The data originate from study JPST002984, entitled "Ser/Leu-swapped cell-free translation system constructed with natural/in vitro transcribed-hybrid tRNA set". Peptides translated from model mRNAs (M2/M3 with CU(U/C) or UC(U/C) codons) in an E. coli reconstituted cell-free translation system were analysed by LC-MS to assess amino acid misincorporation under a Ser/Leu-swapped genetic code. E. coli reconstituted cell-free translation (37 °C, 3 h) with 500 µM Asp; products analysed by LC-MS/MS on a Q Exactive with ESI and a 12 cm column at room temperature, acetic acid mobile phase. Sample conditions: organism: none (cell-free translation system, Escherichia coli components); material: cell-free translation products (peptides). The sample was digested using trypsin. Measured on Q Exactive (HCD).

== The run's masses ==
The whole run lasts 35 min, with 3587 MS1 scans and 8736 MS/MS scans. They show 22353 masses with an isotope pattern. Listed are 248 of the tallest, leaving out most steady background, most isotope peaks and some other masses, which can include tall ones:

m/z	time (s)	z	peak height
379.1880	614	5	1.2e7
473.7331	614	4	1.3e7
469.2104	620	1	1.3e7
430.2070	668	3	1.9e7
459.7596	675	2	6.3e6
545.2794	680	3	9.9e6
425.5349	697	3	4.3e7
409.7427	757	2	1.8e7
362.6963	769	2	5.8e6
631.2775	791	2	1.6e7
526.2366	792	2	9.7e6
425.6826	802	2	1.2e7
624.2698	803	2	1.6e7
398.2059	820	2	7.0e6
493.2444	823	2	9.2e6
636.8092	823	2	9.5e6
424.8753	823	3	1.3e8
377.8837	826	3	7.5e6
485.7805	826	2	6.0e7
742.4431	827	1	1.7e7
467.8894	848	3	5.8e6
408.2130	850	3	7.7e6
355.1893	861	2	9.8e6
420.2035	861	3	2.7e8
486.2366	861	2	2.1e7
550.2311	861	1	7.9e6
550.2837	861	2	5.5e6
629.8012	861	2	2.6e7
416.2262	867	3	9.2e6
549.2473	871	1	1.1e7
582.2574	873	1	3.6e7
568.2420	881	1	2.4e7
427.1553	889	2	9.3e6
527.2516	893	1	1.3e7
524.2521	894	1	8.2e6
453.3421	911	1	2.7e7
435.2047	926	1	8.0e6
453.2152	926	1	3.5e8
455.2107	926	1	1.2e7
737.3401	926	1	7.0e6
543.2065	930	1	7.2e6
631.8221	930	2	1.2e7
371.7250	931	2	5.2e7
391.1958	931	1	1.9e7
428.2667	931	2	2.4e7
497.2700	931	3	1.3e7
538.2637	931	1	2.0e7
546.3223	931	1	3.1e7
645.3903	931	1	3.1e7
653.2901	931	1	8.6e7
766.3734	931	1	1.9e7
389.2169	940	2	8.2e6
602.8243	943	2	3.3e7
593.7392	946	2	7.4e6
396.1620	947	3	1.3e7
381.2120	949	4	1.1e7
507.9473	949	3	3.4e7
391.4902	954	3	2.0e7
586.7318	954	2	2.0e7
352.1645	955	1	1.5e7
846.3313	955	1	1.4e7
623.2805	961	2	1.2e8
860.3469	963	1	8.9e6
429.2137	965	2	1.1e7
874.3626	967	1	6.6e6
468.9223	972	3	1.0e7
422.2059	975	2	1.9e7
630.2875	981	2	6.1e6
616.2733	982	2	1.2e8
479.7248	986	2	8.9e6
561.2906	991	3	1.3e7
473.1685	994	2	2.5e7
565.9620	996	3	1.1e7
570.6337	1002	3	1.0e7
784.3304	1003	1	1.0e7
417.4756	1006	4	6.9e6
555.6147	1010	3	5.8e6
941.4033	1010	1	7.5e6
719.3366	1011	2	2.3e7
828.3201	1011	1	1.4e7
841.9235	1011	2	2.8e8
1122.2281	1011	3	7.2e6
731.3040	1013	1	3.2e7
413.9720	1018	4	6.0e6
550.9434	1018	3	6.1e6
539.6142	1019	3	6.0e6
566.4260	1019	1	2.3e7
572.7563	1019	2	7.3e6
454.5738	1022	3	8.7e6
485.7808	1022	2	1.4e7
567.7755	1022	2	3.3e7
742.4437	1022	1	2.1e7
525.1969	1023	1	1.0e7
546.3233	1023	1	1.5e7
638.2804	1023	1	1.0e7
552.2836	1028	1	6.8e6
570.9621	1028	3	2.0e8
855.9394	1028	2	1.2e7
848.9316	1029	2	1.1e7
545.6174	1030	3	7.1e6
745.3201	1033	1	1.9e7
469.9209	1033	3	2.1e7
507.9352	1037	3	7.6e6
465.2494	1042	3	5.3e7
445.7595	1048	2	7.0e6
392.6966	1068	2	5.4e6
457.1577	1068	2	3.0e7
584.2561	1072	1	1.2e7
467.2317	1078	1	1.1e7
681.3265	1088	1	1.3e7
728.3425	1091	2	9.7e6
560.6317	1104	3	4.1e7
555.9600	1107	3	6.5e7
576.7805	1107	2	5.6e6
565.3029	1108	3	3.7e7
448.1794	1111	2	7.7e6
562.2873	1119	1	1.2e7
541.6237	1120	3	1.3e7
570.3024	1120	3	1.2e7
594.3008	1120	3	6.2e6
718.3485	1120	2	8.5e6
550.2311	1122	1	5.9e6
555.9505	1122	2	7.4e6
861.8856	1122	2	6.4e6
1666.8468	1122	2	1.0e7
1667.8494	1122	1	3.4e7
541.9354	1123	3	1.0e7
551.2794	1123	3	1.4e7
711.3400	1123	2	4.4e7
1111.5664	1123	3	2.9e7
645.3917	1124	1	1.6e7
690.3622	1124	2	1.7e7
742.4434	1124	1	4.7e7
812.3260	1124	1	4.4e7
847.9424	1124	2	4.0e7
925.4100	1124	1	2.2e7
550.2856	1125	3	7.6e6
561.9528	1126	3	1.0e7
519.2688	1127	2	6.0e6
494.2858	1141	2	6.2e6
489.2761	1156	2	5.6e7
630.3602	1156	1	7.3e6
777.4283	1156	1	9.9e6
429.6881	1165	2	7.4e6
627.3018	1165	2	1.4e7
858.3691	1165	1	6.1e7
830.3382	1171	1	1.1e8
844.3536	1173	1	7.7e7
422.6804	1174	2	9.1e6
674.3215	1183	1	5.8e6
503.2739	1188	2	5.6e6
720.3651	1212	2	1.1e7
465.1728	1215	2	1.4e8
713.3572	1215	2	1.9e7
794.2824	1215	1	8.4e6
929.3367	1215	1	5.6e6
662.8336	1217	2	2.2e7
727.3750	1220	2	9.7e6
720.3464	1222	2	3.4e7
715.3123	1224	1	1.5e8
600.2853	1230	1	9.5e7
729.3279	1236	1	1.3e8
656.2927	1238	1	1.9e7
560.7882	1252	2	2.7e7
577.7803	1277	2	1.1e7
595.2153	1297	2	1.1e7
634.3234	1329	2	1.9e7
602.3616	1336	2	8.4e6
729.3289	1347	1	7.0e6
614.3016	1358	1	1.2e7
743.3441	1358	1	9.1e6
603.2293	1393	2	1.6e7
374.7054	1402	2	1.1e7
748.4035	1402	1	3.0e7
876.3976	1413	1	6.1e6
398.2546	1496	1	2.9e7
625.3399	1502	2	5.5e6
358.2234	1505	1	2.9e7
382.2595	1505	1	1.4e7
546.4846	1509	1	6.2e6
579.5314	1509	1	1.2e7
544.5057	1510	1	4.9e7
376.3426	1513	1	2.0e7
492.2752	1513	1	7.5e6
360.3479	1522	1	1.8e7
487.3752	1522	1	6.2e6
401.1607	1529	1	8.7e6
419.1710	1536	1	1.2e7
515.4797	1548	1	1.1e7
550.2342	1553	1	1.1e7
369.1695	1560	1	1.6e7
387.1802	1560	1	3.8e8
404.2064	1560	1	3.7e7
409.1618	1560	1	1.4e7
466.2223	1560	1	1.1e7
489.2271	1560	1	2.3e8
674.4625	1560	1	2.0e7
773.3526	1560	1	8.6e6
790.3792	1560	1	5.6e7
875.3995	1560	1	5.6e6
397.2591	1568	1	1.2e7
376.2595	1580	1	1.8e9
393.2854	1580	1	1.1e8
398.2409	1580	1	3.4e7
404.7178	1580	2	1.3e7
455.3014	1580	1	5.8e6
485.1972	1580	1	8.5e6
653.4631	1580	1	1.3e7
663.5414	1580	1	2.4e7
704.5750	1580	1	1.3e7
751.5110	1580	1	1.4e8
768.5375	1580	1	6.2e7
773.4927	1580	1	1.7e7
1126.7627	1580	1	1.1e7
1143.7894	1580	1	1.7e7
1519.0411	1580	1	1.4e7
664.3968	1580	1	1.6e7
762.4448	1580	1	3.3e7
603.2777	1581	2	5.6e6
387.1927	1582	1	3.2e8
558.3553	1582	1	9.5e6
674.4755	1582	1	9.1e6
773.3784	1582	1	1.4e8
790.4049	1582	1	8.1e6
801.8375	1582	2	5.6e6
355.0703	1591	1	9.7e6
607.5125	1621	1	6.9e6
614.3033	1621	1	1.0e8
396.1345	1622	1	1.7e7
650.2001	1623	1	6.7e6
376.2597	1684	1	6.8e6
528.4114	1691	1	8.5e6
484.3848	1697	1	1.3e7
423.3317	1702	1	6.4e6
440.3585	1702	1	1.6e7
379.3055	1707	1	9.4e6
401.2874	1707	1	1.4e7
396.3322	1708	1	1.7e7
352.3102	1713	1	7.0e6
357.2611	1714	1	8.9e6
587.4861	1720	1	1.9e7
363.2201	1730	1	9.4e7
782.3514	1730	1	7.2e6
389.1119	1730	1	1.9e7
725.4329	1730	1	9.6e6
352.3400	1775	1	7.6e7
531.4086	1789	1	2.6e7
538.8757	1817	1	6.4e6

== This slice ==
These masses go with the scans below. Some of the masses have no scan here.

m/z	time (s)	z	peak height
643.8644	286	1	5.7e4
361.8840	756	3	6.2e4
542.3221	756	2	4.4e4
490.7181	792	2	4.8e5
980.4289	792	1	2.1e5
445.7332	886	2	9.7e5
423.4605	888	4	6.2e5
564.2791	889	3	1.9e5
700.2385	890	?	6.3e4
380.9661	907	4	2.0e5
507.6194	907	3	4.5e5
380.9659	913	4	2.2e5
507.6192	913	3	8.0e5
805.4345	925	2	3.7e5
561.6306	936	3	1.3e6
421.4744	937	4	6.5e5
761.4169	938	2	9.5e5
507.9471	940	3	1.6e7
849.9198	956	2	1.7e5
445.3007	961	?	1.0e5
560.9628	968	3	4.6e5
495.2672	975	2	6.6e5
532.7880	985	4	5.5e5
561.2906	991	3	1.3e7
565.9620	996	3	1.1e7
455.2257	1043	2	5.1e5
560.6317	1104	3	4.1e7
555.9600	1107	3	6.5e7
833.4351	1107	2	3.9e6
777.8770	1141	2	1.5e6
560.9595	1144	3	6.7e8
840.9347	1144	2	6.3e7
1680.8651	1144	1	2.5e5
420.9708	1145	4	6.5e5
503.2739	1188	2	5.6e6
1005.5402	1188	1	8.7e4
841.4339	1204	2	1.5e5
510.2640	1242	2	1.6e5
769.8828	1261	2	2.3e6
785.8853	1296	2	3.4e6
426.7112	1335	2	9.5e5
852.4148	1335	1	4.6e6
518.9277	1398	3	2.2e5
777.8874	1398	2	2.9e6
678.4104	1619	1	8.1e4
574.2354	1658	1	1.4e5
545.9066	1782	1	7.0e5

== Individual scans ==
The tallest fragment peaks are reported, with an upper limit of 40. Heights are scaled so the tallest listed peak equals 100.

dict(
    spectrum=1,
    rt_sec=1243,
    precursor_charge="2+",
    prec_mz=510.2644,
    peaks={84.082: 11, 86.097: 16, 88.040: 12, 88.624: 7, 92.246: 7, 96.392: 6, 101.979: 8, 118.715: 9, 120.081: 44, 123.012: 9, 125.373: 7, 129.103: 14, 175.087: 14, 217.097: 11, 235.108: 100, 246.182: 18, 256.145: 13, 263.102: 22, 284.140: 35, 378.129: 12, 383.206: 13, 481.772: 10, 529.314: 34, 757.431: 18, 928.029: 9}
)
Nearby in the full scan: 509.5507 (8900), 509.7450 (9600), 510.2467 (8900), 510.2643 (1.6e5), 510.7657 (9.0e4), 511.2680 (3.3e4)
ID: DFDLPWVK - high, 95%
Assigned peaks:
* 84.082 = Imm-K-NH3
* 86.097 = Imm-L/I
* 88.040 = a1+
* 120.081 = Imm-F
* 129.103 = y1-H2O+
* 235.108 = a2+
* 246.182 = y2+
* 256.145 = internal-PW-CO
* 263.102 = b2+
* 284.140 = internal-PW
* 378.129 = b3+
* 383.206 = internal-PWV
* 529.314 = y4+
* 757.431 = y6+

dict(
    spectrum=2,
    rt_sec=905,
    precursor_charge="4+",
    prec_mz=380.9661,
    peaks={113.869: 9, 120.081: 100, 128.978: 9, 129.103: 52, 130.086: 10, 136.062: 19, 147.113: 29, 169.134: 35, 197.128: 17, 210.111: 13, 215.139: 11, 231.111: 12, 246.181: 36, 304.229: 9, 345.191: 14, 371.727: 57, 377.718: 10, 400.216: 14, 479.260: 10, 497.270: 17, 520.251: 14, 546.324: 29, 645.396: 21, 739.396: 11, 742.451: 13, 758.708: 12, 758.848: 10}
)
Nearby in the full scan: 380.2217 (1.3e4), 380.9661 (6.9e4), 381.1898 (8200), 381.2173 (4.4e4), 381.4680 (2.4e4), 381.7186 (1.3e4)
ID: KFDFDLILPWVK - low, 50%; else something else - low, 50%
Assigned peaks:
* 120.081 = Imm-F
* 129.103 = y1-H2O+
* 130.086 = y1-NH3+
* 147.113 = y1+
* 246.181 = y2+
* 520.251 = b4-H2O+

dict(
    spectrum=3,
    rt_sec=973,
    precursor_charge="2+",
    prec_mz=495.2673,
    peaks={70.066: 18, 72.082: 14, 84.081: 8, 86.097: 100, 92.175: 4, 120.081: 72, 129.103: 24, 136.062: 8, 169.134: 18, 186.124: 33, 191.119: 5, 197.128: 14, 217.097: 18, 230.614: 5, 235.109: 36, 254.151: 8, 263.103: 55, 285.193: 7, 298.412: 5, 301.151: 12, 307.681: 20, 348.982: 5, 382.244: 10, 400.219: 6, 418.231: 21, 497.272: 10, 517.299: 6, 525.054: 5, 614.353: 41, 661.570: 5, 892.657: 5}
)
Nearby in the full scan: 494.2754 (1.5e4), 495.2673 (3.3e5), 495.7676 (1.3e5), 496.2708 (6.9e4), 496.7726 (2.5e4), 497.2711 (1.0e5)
ID: FDLPVGKDV - very high, 99%
Assigned peaks:
* 70.066 = Imm-P
* 72.082 = Imm-V
* 84.081 = Imm-K-NH3
* 86.097 = Imm-L/I
* 120.081 = Imm-F
* 169.134 = internal-PV-CO
* 186.124 = internal-GK
* 197.128 = internal-PV
* 235.109 = a2+
* 254.151 = internal-PVG
* 263.103 = b2+
* 285.193 = internal-VGK
* 301.151 = internal-GKD
* 307.681 = y6++
* 382.244 = internal-PVGK
* 400.219 = y4-H2O+
* 418.231 = y4+
* 497.272 = internal-PVGKD
* 517.299 = y5+
* 614.353 = y6+

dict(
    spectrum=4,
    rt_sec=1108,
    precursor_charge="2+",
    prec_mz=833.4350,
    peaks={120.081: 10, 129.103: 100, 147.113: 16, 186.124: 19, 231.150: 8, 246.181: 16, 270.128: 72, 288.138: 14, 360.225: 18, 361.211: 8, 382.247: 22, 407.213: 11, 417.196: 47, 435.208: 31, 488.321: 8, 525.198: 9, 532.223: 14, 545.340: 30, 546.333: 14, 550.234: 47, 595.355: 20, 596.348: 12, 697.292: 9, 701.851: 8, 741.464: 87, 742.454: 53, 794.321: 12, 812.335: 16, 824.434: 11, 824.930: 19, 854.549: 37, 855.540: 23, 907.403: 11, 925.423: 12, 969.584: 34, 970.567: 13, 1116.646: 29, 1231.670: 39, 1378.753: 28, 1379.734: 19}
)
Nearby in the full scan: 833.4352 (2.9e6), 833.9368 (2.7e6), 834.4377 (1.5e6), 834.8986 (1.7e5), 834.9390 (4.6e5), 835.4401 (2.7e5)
ID: [Formyl]-MKFDFDVILPWVK - high, 85%; else something else - very low, 15%
Assigned peaks:
* 120.081 = Imm-F
* 129.103 = y1-H2O+
* 147.113 = y1+
* 246.181 = y2+
* 270.128 = b2-H2O+
* 288.138 = b2+
* 407.213 = a3+
* 417.196 = b3-H2O+
* 435.208 = b3+
* 525.198 = internal-FDFD
* 532.223 = b4-H2O+
* 550.234 = b4+
* 697.292 = b5+
* 701.851 = b11-H2O++
* 794.321 = b6-H2O+
* 812.335 = b6+
* 824.434 = prec-H2O++
* 824.930 = prec-NH3++
* 854.549 = y7+
* 969.584 = y8+
* 1116.646 = y9+
* 1231.670 = y10+
* 1378.753 = y11+

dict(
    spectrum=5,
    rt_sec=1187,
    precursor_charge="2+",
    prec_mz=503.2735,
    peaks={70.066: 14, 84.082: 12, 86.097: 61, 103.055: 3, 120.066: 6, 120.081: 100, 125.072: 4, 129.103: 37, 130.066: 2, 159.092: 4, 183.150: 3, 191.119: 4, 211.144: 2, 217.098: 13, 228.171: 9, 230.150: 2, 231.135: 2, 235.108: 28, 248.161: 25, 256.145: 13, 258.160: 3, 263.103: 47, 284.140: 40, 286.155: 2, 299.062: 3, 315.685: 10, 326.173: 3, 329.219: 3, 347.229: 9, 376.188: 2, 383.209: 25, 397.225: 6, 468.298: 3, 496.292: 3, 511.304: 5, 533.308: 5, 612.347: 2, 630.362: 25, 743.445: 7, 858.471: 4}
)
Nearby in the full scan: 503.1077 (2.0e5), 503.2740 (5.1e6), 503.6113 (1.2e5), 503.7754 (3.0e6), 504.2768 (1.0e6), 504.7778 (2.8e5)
ID: FDLPWVKT - very high, 99%
Assigned peaks:
* 70.066 = Imm-P
* 84.082 = Imm-K-NH3
* 86.097 = Imm-L/I
* 120.066 = y1+
* 120.081 = Imm-F
* 159.092 = Imm-W
* 183.150 = internal-LP-CO
* 211.144 = internal-LP
* 228.171 = internal-VK
* 230.150 = y2-H2O+
* 231.135 = y2-NH3+
* 235.108 = a2+
* 248.161 = y2+
* 256.145 = internal-PW-CO
* 258.160 = internal-WV-CO
* 263.103 = b2+
* 284.140 = internal-PW
* 286.155 = internal-WV
* 315.685 = y5++
* 326.173 = internal-DLP
* 329.219 = y3-H2O+
* 347.229 = y3+
* 376.188 = b3+
* 383.209 = internal-PWV
* 397.225 = internal-LPW
* 496.292 = internal-LPWV
* 511.304 = internal-PWVK
* 533.308 = y4+
* 612.347 = y5-H2O+
* 630.362 = y5+
* 743.445 = y6+
* 858.471 = y7+

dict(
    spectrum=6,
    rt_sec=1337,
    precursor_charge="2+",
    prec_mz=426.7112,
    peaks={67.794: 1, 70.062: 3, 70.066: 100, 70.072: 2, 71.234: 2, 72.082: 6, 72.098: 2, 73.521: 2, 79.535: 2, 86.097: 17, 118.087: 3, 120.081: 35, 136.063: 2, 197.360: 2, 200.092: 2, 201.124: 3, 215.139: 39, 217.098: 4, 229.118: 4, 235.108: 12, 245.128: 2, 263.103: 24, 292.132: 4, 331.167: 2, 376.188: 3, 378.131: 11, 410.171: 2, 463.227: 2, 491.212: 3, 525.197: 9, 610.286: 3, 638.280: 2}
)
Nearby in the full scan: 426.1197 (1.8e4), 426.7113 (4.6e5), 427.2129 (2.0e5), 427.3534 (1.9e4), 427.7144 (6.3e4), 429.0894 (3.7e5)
ID: FDFDLPV - high, 95%
Assigned peaks:
* 70.066 = Imm-P
* 72.082 = Imm-V
* 86.097 = Imm-L/I
* 118.087 = y1+
* 120.081 = Imm-F
* 201.124 = internal-DL-CO
* 215.139 = y2+
* 229.118 = internal-DL
* 235.108 = a2+
* 263.103 = b2+
* 376.188 = internal-FDL
* 378.131 = internal-DFD
* 410.171 = b3+
* 491.212 = internal-DFDL
* 525.197 = b4+
* 610.286 = a5+
* 638.280 = b5+

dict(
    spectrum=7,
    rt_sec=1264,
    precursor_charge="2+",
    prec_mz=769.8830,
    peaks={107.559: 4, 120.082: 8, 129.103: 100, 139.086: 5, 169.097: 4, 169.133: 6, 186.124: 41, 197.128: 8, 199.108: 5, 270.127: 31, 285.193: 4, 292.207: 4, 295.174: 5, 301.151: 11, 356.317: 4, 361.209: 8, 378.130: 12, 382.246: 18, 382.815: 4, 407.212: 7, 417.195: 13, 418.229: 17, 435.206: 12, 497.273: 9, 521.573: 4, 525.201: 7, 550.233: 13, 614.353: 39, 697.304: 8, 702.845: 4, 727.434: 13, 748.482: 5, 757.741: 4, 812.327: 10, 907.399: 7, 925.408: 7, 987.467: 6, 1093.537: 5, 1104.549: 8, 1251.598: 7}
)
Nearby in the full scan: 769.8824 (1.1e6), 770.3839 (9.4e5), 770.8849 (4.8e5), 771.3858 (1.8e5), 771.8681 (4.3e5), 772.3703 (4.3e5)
ID: [Formyl]-MKFDFDVDLPVGK - low, 40%; else something else - low, 60%
Assigned peaks:
* 120.082 = Imm-F
* 129.103 = y1-H2O+
* 186.124 = y2-H2O+
* 270.127 = b2-H2O+
* 285.193 = y3-H2O+
* 378.130 = internal-DFD
* 382.246 = y4-H2O+
* 407.212 = a3+
* 417.195 = b3-H2O+
* 435.206 = b3+
* 525.201 = internal-FDFD
* 550.233 = b4+
* 697.304 = b5+
* 727.434 = y7+
* 812.327 = b6+
* 1104.549 = y10+

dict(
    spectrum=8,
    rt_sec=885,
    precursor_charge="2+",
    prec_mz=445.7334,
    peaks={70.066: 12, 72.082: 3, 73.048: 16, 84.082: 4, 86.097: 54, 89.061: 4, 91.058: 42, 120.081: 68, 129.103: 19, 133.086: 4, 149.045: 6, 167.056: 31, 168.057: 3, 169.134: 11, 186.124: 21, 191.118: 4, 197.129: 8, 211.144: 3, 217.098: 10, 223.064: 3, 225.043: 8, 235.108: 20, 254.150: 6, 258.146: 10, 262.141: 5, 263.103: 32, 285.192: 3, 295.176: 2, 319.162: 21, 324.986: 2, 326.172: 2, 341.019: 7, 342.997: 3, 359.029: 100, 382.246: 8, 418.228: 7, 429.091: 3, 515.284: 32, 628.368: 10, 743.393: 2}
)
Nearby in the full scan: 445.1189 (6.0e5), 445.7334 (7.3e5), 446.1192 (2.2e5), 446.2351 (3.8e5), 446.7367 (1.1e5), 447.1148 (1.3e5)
Compared with scan 3, the neutral mass is about 99.07 Da lighter. The peaks in common include scan 3's b2+. Shifted by that mass, divided by the ion's charge: scan 3's y4+ to 319.162 (y3+ here), y5+ to 418.228 (y4+ here), y6+ to 515.284 (y5+ here), y6++ to 258.146 (y5++ here).
ID: FDLPVGKD - very high, 99%
Assigned peaks:
* 70.066 = Imm-P
* 72.082 = Imm-V
* 84.082 = Imm-K-NH3
* 86.097 = Imm-L/I
* 120.081 = Imm-F
* 169.134 = internal-PV-CO
* 186.124 = internal-GK
* 197.129 = internal-PV
* 211.144 = internal-LP
* 235.108 = a2+
* 254.150 = internal-PVG
* 258.146 = y5++
* 262.141 = y2+
* 263.103 = b2+
* 285.192 = internal-VGK
* 319.162 = y3+
* 326.172 = internal-DLP
* 382.246 = internal-PVGK
* 418.228 = y4+
* 515.284 = y5+
* 628.368 = y6+
* 743.393 = y7+

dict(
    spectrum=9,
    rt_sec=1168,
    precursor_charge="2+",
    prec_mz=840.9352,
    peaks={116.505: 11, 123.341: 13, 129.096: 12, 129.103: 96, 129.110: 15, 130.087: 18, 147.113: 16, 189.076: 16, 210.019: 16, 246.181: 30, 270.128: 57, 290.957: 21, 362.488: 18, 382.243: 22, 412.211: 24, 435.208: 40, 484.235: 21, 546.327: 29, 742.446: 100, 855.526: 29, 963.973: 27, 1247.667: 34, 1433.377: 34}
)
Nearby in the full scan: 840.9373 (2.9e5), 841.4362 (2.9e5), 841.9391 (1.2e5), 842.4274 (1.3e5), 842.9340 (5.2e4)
ID: KFDFDGDLPVGKDVK selected as M+1 - high, 90%
Assigned peaks:
* 129.103 = y1-H2O+
* 130.087 = y1-NH3+
* 147.113 = y1+
* 246.181 = y2+
* 382.243 = internal-PVGK
* 546.327 = y5+
* 742.446 = y7+
* 855.526 = y8+

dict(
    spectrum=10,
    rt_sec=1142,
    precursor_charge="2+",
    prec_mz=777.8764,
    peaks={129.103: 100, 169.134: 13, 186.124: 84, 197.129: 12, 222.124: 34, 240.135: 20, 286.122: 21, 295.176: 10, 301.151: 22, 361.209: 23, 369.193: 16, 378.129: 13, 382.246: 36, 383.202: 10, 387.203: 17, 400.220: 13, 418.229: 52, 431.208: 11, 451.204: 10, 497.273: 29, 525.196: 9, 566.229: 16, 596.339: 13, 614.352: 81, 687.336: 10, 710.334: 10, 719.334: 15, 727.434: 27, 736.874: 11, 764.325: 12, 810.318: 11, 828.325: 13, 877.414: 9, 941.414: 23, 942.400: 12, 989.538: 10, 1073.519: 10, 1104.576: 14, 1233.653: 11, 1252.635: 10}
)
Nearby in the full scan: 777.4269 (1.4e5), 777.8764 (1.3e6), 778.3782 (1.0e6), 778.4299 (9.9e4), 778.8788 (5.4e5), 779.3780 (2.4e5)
ID: [Formyl]-M[Oxidation]KFDFDVDLPVGK - low, 40%; else something else - low, 60%
Assigned peaks:
* 129.103 = y1-H2O+
* 186.124 = y2-H2O+
* 240.135 = b2-CH4SO+
* 286.122 = b2-H2O+
* 382.246 = y4-H2O+
* 387.203 = b3-CH4SO+
* 451.204 = b3+
* 566.229 = b4+
* 727.434 = y7+
* 764.325 = b6-CH4SO+
* 810.318 = b6-H2O+
* 828.325 = b6+
* 989.538 = y9+
* 1104.576 = y10+

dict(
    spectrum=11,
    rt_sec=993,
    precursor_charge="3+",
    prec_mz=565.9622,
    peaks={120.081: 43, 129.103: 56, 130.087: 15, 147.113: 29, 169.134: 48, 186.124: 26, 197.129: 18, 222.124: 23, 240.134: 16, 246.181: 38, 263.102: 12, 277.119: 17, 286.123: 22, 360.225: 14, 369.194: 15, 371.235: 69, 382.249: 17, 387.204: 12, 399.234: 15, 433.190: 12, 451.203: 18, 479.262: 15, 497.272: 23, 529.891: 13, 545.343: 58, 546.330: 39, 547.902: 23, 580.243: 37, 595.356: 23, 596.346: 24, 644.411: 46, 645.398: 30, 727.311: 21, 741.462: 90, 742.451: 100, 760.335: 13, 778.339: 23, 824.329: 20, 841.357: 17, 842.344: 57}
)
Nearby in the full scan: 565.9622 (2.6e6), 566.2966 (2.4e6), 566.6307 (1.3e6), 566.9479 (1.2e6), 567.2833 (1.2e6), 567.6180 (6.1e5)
ID: MKFDFDGLPVGKDVK - high, 90%
Assigned peaks:
* 120.081 = Imm-F
* 129.103 = y1-H2O+
* 130.087 = y1-NH3+
* 147.113 = y1+
* 246.181 = y2+
* 382.249 = internal-PVGK
* 497.272 = internal-PVGKD
* 546.330 = y5+
* 596.346 = internal-PVGKDV
* 645.398 = y6+
* 742.451 = y7+
* 824.329 = b7-NH3+
* 841.357 = b7+

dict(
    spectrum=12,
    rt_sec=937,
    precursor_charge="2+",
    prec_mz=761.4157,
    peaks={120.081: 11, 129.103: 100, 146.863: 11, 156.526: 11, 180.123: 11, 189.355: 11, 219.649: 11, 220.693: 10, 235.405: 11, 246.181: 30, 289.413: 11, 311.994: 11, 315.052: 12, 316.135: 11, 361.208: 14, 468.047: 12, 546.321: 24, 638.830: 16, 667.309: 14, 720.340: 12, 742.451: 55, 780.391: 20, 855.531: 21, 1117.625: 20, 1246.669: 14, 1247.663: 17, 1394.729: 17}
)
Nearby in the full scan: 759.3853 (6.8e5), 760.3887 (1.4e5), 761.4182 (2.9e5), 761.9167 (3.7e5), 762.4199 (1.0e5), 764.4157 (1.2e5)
ID: unknown

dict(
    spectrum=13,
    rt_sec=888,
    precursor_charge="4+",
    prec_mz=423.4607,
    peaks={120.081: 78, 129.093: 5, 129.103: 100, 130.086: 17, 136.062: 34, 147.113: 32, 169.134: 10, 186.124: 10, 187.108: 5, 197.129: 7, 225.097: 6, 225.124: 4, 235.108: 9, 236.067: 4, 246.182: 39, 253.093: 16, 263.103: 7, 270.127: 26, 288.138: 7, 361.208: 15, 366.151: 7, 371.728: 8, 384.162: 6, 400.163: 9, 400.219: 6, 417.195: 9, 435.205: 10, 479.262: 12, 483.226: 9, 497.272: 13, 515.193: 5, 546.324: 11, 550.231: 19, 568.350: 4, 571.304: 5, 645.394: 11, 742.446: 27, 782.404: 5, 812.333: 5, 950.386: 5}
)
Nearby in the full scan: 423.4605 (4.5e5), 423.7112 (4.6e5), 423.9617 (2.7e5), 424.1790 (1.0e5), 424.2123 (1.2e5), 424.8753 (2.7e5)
ID: [Formyl]-MKFDFDHPVGKDVK - high, 85%; else something else - very low, 15%
Assigned peaks:
* 120.081 = Imm-F
* 129.103 = y1-H2O+
* 130.086 = y1-NH3+
* 147.113 = y1+
* 169.134 = internal-PV-CO
* 186.124 = internal-GK
* 197.129 = internal-PV
* 225.097 = internal-DH-CO
* 235.108 = internal-FD-CO
* 246.182 = y2+
* 253.093 = internal-DH
* 263.103 = internal-FD
* 270.127 = b2-H2O+
* 288.138 = b2+
* 361.208 = y3+
* 371.728 = y7++
* 400.163 = internal-FDH
* 400.219 = internal-VGKD
* 417.195 = b3-H2O+
* 435.205 = b3+
* 497.272 = internal-PVGKD
* 546.324 = y5+
* 550.231 = b4+
* 571.304 = y10++
* 645.394 = y6+
* 742.446 = y7+
* 812.333 = b6+

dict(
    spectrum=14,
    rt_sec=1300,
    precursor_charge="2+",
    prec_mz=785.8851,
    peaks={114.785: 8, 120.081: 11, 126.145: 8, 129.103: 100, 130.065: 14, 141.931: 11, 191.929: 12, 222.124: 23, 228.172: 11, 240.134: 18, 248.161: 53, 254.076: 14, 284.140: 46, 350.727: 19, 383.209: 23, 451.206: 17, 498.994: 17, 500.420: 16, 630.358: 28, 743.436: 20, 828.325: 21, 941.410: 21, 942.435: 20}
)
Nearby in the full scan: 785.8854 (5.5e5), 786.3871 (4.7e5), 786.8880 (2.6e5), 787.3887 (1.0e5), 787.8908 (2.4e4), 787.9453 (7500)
ID: [Formyl]-M[Oxidation]KFDFDLPWVKT - low, 40%; else something else - low, 60%
Assigned peaks:
* 120.081 = Imm-F
* 240.134 = b2-CH4SO+
* 248.161 = y2+
* 383.209 = internal-PWV
* 451.206 = b3+
* 630.358 = y5+
* 743.436 = y6+
* 828.325 = b6+
* 941.410 = b7+

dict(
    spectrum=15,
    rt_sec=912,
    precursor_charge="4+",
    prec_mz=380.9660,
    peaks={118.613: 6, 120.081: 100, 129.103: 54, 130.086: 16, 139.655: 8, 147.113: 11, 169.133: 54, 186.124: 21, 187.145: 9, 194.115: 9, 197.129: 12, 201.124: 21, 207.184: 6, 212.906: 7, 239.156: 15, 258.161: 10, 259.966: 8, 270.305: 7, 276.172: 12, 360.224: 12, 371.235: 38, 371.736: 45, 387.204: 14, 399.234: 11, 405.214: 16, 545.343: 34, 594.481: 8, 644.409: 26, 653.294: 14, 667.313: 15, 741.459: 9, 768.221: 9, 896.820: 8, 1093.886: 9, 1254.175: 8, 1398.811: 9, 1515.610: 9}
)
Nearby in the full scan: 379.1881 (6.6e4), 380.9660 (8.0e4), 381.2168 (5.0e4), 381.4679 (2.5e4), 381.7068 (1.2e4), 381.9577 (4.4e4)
ID: unknown

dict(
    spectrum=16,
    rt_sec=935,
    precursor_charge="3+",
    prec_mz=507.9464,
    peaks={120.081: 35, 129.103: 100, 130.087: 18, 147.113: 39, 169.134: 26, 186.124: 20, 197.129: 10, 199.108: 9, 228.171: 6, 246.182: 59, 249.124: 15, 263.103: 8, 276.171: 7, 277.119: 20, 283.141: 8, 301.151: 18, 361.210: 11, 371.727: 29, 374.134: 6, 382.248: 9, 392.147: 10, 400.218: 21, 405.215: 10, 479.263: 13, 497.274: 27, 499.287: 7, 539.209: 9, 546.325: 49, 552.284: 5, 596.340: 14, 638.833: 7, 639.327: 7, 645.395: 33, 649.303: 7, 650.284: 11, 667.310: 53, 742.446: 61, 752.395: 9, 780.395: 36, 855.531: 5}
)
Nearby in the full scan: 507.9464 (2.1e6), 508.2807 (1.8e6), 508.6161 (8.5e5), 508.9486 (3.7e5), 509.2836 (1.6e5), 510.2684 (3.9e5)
ID: not identified

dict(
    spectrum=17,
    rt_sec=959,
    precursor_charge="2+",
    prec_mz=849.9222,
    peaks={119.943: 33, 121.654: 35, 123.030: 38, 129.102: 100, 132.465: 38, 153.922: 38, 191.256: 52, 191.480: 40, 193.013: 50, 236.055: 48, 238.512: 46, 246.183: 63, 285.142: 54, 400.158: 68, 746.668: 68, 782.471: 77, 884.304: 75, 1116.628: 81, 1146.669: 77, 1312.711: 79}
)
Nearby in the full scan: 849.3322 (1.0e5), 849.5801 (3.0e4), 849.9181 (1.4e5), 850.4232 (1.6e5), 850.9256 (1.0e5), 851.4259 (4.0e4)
ID: KFDFDTDSPVGKDVK selected as M+1 - low, 45%; else something else - low, 55%
Assigned peaks:
* 129.102 = y1-H2O+
* 246.183 = y2+

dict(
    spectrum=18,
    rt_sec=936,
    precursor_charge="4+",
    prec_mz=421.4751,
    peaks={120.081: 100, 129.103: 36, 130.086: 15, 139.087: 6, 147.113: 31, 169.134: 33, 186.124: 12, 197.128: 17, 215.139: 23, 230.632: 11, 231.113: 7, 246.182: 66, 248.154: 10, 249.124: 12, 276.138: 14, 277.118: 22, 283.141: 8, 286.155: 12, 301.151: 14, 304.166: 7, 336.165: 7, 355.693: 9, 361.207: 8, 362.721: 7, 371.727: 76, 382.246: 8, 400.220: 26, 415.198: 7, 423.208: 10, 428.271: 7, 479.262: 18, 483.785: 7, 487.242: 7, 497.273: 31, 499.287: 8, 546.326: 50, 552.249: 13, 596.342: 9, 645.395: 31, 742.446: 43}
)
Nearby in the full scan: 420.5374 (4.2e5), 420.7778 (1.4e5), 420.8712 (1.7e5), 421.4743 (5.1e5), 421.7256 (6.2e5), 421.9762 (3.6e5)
ID: KFDFDGDLPVGKDVK selected as M+3 - very high, 99%
Assigned peaks:
* 120.081 = Imm-F
* 129.103 = y1-H2O+
* 130.086 = y1-NH3+
* 147.113 = y1+
* 169.134 = internal-PV-CO
* 186.124 = internal-GK
* 197.128 = internal-PV
* 246.182 = y2+
* 248.154 = y7+++
* 301.151 = internal-GKD
* 361.207 = y3+
* 362.721 = y7-H2O++
* 371.727 = y7++
* 382.246 = internal-PVGK
* 400.220 = internal-VGKD
* 428.271 = y8++
* 497.273 = internal-PVGKD
* 546.326 = y5+
* 596.342 = internal-PVGKDV
* 645.395 = y6+
* 742.446 = y7+

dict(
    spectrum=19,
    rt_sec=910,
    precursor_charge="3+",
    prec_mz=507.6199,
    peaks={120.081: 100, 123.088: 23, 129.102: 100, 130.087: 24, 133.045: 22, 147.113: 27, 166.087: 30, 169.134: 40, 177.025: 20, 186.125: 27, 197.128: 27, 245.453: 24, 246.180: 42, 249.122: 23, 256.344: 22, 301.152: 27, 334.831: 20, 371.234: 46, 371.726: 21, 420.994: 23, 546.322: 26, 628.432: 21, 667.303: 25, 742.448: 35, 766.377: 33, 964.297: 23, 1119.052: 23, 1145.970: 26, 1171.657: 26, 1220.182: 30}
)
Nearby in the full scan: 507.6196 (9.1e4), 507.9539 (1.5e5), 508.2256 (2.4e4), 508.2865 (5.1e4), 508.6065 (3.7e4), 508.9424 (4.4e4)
ID: KFDFDLILPWVK - moderate, 75%; else something else - very low, 25%
Assigned peaks:
* 120.081 = Imm-F
* 129.102 = y1-H2O+
* 130.087 = y1-NH3+
* 147.113 = y1+
* 246.180 = y2+
* 766.377 = b6+

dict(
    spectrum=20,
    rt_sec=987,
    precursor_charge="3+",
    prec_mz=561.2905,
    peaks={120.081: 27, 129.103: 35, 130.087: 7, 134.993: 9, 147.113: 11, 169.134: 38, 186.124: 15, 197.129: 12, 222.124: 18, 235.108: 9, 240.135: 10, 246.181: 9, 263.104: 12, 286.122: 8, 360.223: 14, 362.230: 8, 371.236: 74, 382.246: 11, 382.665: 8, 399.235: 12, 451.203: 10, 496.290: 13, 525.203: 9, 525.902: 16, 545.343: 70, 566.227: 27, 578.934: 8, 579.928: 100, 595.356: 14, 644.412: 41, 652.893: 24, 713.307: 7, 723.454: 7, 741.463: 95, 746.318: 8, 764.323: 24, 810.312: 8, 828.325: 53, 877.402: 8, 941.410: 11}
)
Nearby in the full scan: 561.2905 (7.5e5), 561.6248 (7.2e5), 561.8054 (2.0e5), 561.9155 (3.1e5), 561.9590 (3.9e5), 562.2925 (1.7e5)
Relative to scan 4, this peptide measures about 15.99 Da heavier. The peaks in common include that scan's y1+ and y2+. Moved by the same mass: scan 4's b3+ to 451.203, b4+ to 566.227, b6+ to 828.325.
ID: [Formyl]-M[Oxidation]KFDFDVILPWVK - moderate, 75%; else [Formyl]-M[Oxidation]KFDFDIVLPWVK - very low, 10%
The order of two neighbouring residues is in doubt.
Assigned peaks under the best match:
* 120.081 = Imm-F
* 129.103 = y1-H2O+
* 130.087 = y1-NH3+
* 147.113 = y1+
* 240.135 = b2-CH4SO+
* 246.181 = y2+
* 286.122 = b2-H2O+
* 451.203 = b3+
* 566.227 = b4+
* 764.323 = b6-CH4SO+
* 810.312 = b6-H2O+
* 828.325 = b6+

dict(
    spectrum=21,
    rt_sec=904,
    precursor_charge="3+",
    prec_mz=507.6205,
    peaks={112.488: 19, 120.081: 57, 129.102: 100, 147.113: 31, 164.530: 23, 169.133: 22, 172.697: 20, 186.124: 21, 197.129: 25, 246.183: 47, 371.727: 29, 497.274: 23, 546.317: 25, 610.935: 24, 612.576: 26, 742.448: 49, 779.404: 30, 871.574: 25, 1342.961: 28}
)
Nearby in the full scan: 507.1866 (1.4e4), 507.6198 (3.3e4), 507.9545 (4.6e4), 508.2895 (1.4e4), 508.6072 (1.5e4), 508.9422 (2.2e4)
ID: KFDFDLILPWVK - low, 55%; else something else - low, 45%
Assigned peaks:
* 120.081 = Imm-F
* 129.102 = y1-H2O+
* 147.113 = y1+
* 246.183 = y2+

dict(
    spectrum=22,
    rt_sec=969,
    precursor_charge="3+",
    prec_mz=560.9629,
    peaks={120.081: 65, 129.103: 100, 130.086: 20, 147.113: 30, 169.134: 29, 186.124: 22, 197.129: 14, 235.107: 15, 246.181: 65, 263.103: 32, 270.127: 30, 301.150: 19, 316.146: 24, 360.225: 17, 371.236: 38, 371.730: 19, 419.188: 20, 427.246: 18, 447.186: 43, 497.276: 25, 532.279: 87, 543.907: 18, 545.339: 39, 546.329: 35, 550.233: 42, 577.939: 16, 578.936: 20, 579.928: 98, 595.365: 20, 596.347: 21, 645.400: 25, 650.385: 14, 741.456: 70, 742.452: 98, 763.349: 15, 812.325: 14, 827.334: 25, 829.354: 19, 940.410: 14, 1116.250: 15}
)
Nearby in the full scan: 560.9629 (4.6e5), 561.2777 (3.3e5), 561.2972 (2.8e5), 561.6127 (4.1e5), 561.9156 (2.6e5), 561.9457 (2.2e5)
ID: KFDFDGDLPVGKDVK selected as M+1 - high, 90%
Assigned peaks:
* 120.081 = Imm-F
* 129.103 = y1-H2O+
* 130.086 = y1-NH3+
* 147.113 = y1+
* 246.181 = y2+
* 371.730 = y7++
* 497.276 = internal-PVGKD
* 546.329 = y5+
* 596.347 = internal-PVGKDV
* 645.400 = y6+
* 742.452 = y7+

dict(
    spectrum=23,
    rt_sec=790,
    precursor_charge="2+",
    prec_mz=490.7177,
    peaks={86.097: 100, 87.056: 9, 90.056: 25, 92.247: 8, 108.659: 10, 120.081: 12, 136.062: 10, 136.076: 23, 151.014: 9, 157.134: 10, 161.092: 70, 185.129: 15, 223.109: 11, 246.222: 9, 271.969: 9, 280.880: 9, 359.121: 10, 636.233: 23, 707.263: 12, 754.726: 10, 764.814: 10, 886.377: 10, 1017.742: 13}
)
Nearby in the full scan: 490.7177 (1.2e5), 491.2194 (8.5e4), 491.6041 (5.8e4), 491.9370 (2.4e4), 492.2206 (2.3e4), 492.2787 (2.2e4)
ID: NDENYALAA - very high, 99%
Assigned peaks:
* 86.097 = Imm-L/I
* 87.056 = a1+
* 90.056 = y1+
* 136.076 = Imm-Y
* 157.134 = internal-AL-CO
* 161.092 = y2+
* 185.129 = internal-AL
* 359.121 = b3+
* 636.233 = b5+
* 707.263 = b6+

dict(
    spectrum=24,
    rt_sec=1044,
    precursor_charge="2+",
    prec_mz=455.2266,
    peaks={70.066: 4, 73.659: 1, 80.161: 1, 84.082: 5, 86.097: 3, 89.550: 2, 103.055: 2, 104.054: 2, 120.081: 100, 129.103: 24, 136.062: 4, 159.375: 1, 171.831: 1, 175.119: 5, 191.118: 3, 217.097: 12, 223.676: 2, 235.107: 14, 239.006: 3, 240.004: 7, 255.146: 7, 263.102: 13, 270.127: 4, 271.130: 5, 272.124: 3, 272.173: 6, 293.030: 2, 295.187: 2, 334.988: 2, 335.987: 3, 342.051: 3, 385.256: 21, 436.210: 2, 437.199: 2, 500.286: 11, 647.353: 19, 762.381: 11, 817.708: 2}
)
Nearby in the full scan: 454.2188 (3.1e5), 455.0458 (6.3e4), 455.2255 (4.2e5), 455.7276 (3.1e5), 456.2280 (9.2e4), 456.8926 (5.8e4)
ID: FDFDLPR - high, 90%
Assigned peaks:
* 70.066 = Imm-P
* 86.097 = Imm-L/I
* 120.081 = Imm-F
* 175.119 = y1+
* 235.107 = a2+
* 255.146 = y2-NH3+
* 263.102 = b2+
* 272.173 = y2+
* 385.256 = y3+
* 500.286 = y4+
* 647.353 = y5+
* 762.381 = y6+

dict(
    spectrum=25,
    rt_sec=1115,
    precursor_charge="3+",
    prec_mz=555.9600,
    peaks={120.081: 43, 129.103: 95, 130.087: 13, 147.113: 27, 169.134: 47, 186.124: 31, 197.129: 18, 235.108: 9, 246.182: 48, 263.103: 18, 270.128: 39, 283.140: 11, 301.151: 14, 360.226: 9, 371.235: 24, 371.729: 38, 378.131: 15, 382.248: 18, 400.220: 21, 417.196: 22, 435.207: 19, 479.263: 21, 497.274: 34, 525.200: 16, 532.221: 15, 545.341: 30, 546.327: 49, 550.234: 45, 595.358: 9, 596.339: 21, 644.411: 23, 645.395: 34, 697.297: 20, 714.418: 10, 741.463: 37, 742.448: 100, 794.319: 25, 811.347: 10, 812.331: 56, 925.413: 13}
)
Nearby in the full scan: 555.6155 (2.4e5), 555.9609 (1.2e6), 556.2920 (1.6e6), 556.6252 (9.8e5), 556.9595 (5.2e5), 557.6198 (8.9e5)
The same neutral mass as scan 4, in a different charge state and at about the same time. Shared peaks include scan 4's b3+, b4+, b5+, b6+, y1+ and y2+.
ID: [Formyl]-MKFDFDVILPWVK - moderate, 80%; else [Formyl]-MKFDFDIVLPWVK - very low, 10%
The order of two neighbouring residues is in doubt.
Assigned peaks under the best match:
* 120.081 = Imm-F
* 129.103 = y1-H2O+
* 130.087 = y1-NH3+
* 147.113 = y1+
* 246.182 = y2+
* 270.128 = b2-H2O+
* 378.131 = internal-DFD
* 417.196 = b3-H2O+
* 435.207 = b3+
* 525.200 = internal-FDFD
* 532.221 = b4-H2O+
* 550.234 = b4+
* 697.297 = b5+
* 794.319 = b6-H2O+
* 812.331 = b6+

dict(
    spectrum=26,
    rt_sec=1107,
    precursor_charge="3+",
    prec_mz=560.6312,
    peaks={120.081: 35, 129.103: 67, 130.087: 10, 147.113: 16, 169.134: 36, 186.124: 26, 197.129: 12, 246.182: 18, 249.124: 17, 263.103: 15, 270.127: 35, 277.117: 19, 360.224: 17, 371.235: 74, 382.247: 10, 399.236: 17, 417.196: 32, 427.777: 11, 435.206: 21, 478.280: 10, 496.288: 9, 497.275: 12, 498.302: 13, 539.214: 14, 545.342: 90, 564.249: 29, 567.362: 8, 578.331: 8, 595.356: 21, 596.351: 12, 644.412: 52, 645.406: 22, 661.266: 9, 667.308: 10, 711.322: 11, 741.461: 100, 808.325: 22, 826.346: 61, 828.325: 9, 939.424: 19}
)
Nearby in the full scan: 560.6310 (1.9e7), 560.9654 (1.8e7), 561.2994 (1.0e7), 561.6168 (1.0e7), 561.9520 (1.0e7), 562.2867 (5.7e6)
ID: [Acetyl]-MKFDFDVILPWVK - very low, 35%; else something else - moderate, 65%
Assigned peaks:
* 120.081 = Imm-F
* 129.103 = y1-H2O+
* 130.087 = y1-NH3+
* 147.113 = y1+
* 246.182 = y2+
* 427.777 = y7++
* 564.249 = b4+
* 711.322 = b5+
* 826.346 = b6+

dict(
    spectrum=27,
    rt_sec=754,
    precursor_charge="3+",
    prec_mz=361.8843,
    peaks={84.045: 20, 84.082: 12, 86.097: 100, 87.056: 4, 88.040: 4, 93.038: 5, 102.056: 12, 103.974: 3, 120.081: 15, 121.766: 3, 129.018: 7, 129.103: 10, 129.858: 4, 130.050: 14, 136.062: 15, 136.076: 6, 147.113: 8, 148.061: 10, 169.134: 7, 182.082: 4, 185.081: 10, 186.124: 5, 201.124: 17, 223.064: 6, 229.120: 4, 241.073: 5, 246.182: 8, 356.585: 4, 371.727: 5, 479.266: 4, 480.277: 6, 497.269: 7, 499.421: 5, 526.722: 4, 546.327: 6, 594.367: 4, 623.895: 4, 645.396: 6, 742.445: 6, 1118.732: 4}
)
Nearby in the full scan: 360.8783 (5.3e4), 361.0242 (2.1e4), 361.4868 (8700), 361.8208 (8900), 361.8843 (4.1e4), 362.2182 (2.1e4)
ID: LDLPVGKDVK - high, 95%
Assigned peaks:
* 84.082 = Imm-K-NH3
* 86.097 = Imm-L/I
* 88.040 = Imm-D
* 129.103 = y1-H2O+
* 147.113 = y1+
* 186.124 = internal-GK
* 201.124 = a2+
* 229.120 = b2+
* 246.182 = y2+
* 371.727 = y7++
* 497.269 = internal-PVGKD
* 546.327 = y5+
* 645.396 = y6+
* 742.445 = y7+

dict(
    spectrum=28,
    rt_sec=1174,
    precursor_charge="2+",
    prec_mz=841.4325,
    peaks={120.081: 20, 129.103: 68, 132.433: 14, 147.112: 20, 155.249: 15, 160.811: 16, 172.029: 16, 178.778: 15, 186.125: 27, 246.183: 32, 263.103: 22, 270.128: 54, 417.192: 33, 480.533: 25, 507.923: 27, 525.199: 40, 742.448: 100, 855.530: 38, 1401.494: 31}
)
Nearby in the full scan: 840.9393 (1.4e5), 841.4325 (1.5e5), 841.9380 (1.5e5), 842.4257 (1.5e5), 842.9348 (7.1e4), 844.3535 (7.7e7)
ID: KFDFDGDLPVGKDVK selected as M+2 - high, 85%; else something else - very low, 15%
Assigned peaks:
* 120.081 = Imm-F
* 129.103 = y1-H2O+
* 147.112 = y1+
* 246.183 = y2+
* 525.199 = internal-FDFD
* 742.448 = y7+
* 855.530 = y8+

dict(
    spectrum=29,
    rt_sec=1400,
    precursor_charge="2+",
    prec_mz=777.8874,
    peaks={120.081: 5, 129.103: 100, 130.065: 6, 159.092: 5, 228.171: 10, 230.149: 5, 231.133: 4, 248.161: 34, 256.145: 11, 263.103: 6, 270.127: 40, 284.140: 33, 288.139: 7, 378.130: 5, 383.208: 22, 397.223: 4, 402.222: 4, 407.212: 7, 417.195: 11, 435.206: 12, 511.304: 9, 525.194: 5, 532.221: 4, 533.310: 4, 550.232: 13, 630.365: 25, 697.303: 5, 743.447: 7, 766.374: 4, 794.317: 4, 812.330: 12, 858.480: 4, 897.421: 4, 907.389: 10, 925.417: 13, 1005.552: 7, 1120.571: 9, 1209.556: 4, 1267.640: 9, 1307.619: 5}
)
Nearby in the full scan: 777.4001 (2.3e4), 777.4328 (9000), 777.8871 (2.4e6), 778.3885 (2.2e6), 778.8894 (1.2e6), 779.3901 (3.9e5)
Compared with scan 5, this peptide measures about 549.23 Da heavier. Recurring here: scan 5's y2+, y4+, y5+, y6+ and y7+. Shifted by that mass: that scan's b2+ to 812.330 (b6+ here), b3+ to 925.417 (b7+ here).
ID: [Formyl]-MKFDFDLPWVKT - high, 85%; else something else - very low, 15%
Assigned peaks:
* 120.081 = Imm-F
* 159.092 = Imm-W
* 228.171 = internal-VK
* 230.149 = y2-H2O+
* 231.133 = y2-NH3+
* 248.161 = y2+
* 256.145 = internal-PW-CO
* 263.103 = internal-FD
* 270.127 = b2-H2O+
* 284.140 = internal-PW
* 288.139 = b2+
* 378.130 = internal-DFD
* 383.208 = internal-PWV
* 397.223 = internal-LPW
* 407.212 = a3+
* 417.195 = b3-H2O+
* 435.206 = b3+
* 511.304 = internal-PWVK
* 532.221 = b4-H2O+
* 533.310 = y4+
* 550.232 = b4+
* 630.365 = y5+
* 697.303 = b5+
* 743.447 = y6+
* 794.317 = b6-H2O+
* 812.330 = b6+
* 858.480 = y7+
* 897.421 = a7+
* 925.417 = b7+
* 1005.552 = y8+
* 1120.571 = y9+
* 1267.640 = y10+
* 1307.619 = b10+

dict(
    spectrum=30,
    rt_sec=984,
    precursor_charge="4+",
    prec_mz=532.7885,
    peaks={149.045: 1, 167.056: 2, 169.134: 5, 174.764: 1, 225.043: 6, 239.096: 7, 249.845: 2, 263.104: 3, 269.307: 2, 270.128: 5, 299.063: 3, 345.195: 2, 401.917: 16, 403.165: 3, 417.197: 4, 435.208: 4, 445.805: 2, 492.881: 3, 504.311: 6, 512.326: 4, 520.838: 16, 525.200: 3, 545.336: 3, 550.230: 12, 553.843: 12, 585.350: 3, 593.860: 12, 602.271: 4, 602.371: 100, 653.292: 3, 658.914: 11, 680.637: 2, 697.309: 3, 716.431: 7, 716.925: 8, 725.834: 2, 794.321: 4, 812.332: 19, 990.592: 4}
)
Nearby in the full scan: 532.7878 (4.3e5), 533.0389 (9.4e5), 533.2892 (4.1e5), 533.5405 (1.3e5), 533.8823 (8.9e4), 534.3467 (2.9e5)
ID: [Formyl]-MKFDFDFLISILPWVKT - low, 40%; else something else - low, 60%
Assigned peaks:
* 270.128 = b2-H2O+
* 417.197 = b3-H2O+
* 435.208 = b3+
* 525.200 = internal-FDFD
* 550.230 = b4+
* 658.914 = y11++
* 697.309 = b5+
* 716.431 = y12++
* 794.321 = b6-H2O+
* 812.332 = b6+

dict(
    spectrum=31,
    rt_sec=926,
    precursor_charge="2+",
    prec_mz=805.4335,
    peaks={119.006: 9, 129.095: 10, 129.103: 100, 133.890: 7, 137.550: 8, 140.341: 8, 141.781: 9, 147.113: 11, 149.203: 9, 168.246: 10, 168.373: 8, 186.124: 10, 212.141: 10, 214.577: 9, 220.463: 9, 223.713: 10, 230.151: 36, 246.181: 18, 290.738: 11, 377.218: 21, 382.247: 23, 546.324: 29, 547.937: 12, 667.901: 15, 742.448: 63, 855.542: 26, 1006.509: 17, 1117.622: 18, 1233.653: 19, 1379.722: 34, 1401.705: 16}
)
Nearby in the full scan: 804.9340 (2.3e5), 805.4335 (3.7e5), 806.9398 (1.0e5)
ID: KFDFDTLPVGKDVK selected as M+1 - high, 90%
Assigned peaks:
* 129.103 = y1-H2O+
* 147.113 = y1+
* 246.181 = y2+
* 382.247 = internal-PVGK
* 546.324 = y5+
* 742.448 = y7+
* 855.542 = y8+

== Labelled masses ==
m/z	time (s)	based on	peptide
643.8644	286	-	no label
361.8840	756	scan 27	LDLPVGKDVK
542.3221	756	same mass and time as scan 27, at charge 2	LDLPVGKDVK
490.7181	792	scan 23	NDENYALAA
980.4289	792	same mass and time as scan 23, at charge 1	NDENYALAA
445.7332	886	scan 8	FDLPVGKD
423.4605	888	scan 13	[Formyl]-MKFDFDHPVGKDVK
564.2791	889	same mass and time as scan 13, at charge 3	[Formyl]-MKFDFDHPVGKDVK
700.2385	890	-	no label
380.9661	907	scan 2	KFDFDLILPWVK (uncertain)
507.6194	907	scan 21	KFDFDLILPWVK (uncertain)
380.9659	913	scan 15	no label
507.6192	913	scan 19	KFDFDLILPWVK (uncertain)
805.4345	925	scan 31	KFDFDTLPVGKDVK selected as M+1
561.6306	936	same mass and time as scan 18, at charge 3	KFDFDGDLPVGKDVK selected as M+3
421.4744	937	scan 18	KFDFDGDLPVGKDVK selected as M+3
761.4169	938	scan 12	no label
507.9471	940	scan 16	no label
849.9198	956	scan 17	KFDFDTDSPVGKDVK selected as M+1 (only a guess)
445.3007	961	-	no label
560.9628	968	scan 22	KFDFDGDLPVGKDVK selected as M+1
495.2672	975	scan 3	FDLPVGKDV
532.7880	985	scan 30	[Formyl]-MKFDFDFLISILPWVKT (only a guess)
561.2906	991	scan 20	[Formyl]-M[Oxidation]KFDFDVILPWVK (uncertain)
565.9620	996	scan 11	MKFDFDGLPVGKDVK
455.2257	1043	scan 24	FDFDLPR
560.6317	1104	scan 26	[Acetyl]-MKFDFDVILPWVK (only a guess)
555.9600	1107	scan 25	[Formyl]-MKFDFDVILPWVK (uncertain)
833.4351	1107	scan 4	[Formyl]-MKFDFDVILPWVK
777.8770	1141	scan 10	[Formyl]-M[Oxidation]KFDFDVDLPVGK (only a guess)
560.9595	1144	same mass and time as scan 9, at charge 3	KFDFDGDLPVGKDVK selected as M+1
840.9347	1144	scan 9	KFDFDGDLPVGKDVK selected as M+1
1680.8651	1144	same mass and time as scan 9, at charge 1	KFDFDGDLPVGKDVK selected as M+1
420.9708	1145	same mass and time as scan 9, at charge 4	KFDFDGDLPVGKDVK selected as M+1
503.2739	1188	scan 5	FDLPWVKT
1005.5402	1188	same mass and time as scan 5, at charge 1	FDLPWVKT
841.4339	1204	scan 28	KFDFDGDLPVGKDVK selected as M+2
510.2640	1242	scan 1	DFDLPWVK
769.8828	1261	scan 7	[Formyl]-MKFDFDVDLPVGK (only a guess)
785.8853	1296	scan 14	[Formyl]-M[Oxidation]KFDFDLPWVKT (only a guess)
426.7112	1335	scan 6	FDFDLPV
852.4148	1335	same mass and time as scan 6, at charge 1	FDFDLPV
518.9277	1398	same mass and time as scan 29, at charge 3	[Formyl]-MKFDFDLPWVKT
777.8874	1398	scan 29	[Formyl]-MKFDFDLPWVKT
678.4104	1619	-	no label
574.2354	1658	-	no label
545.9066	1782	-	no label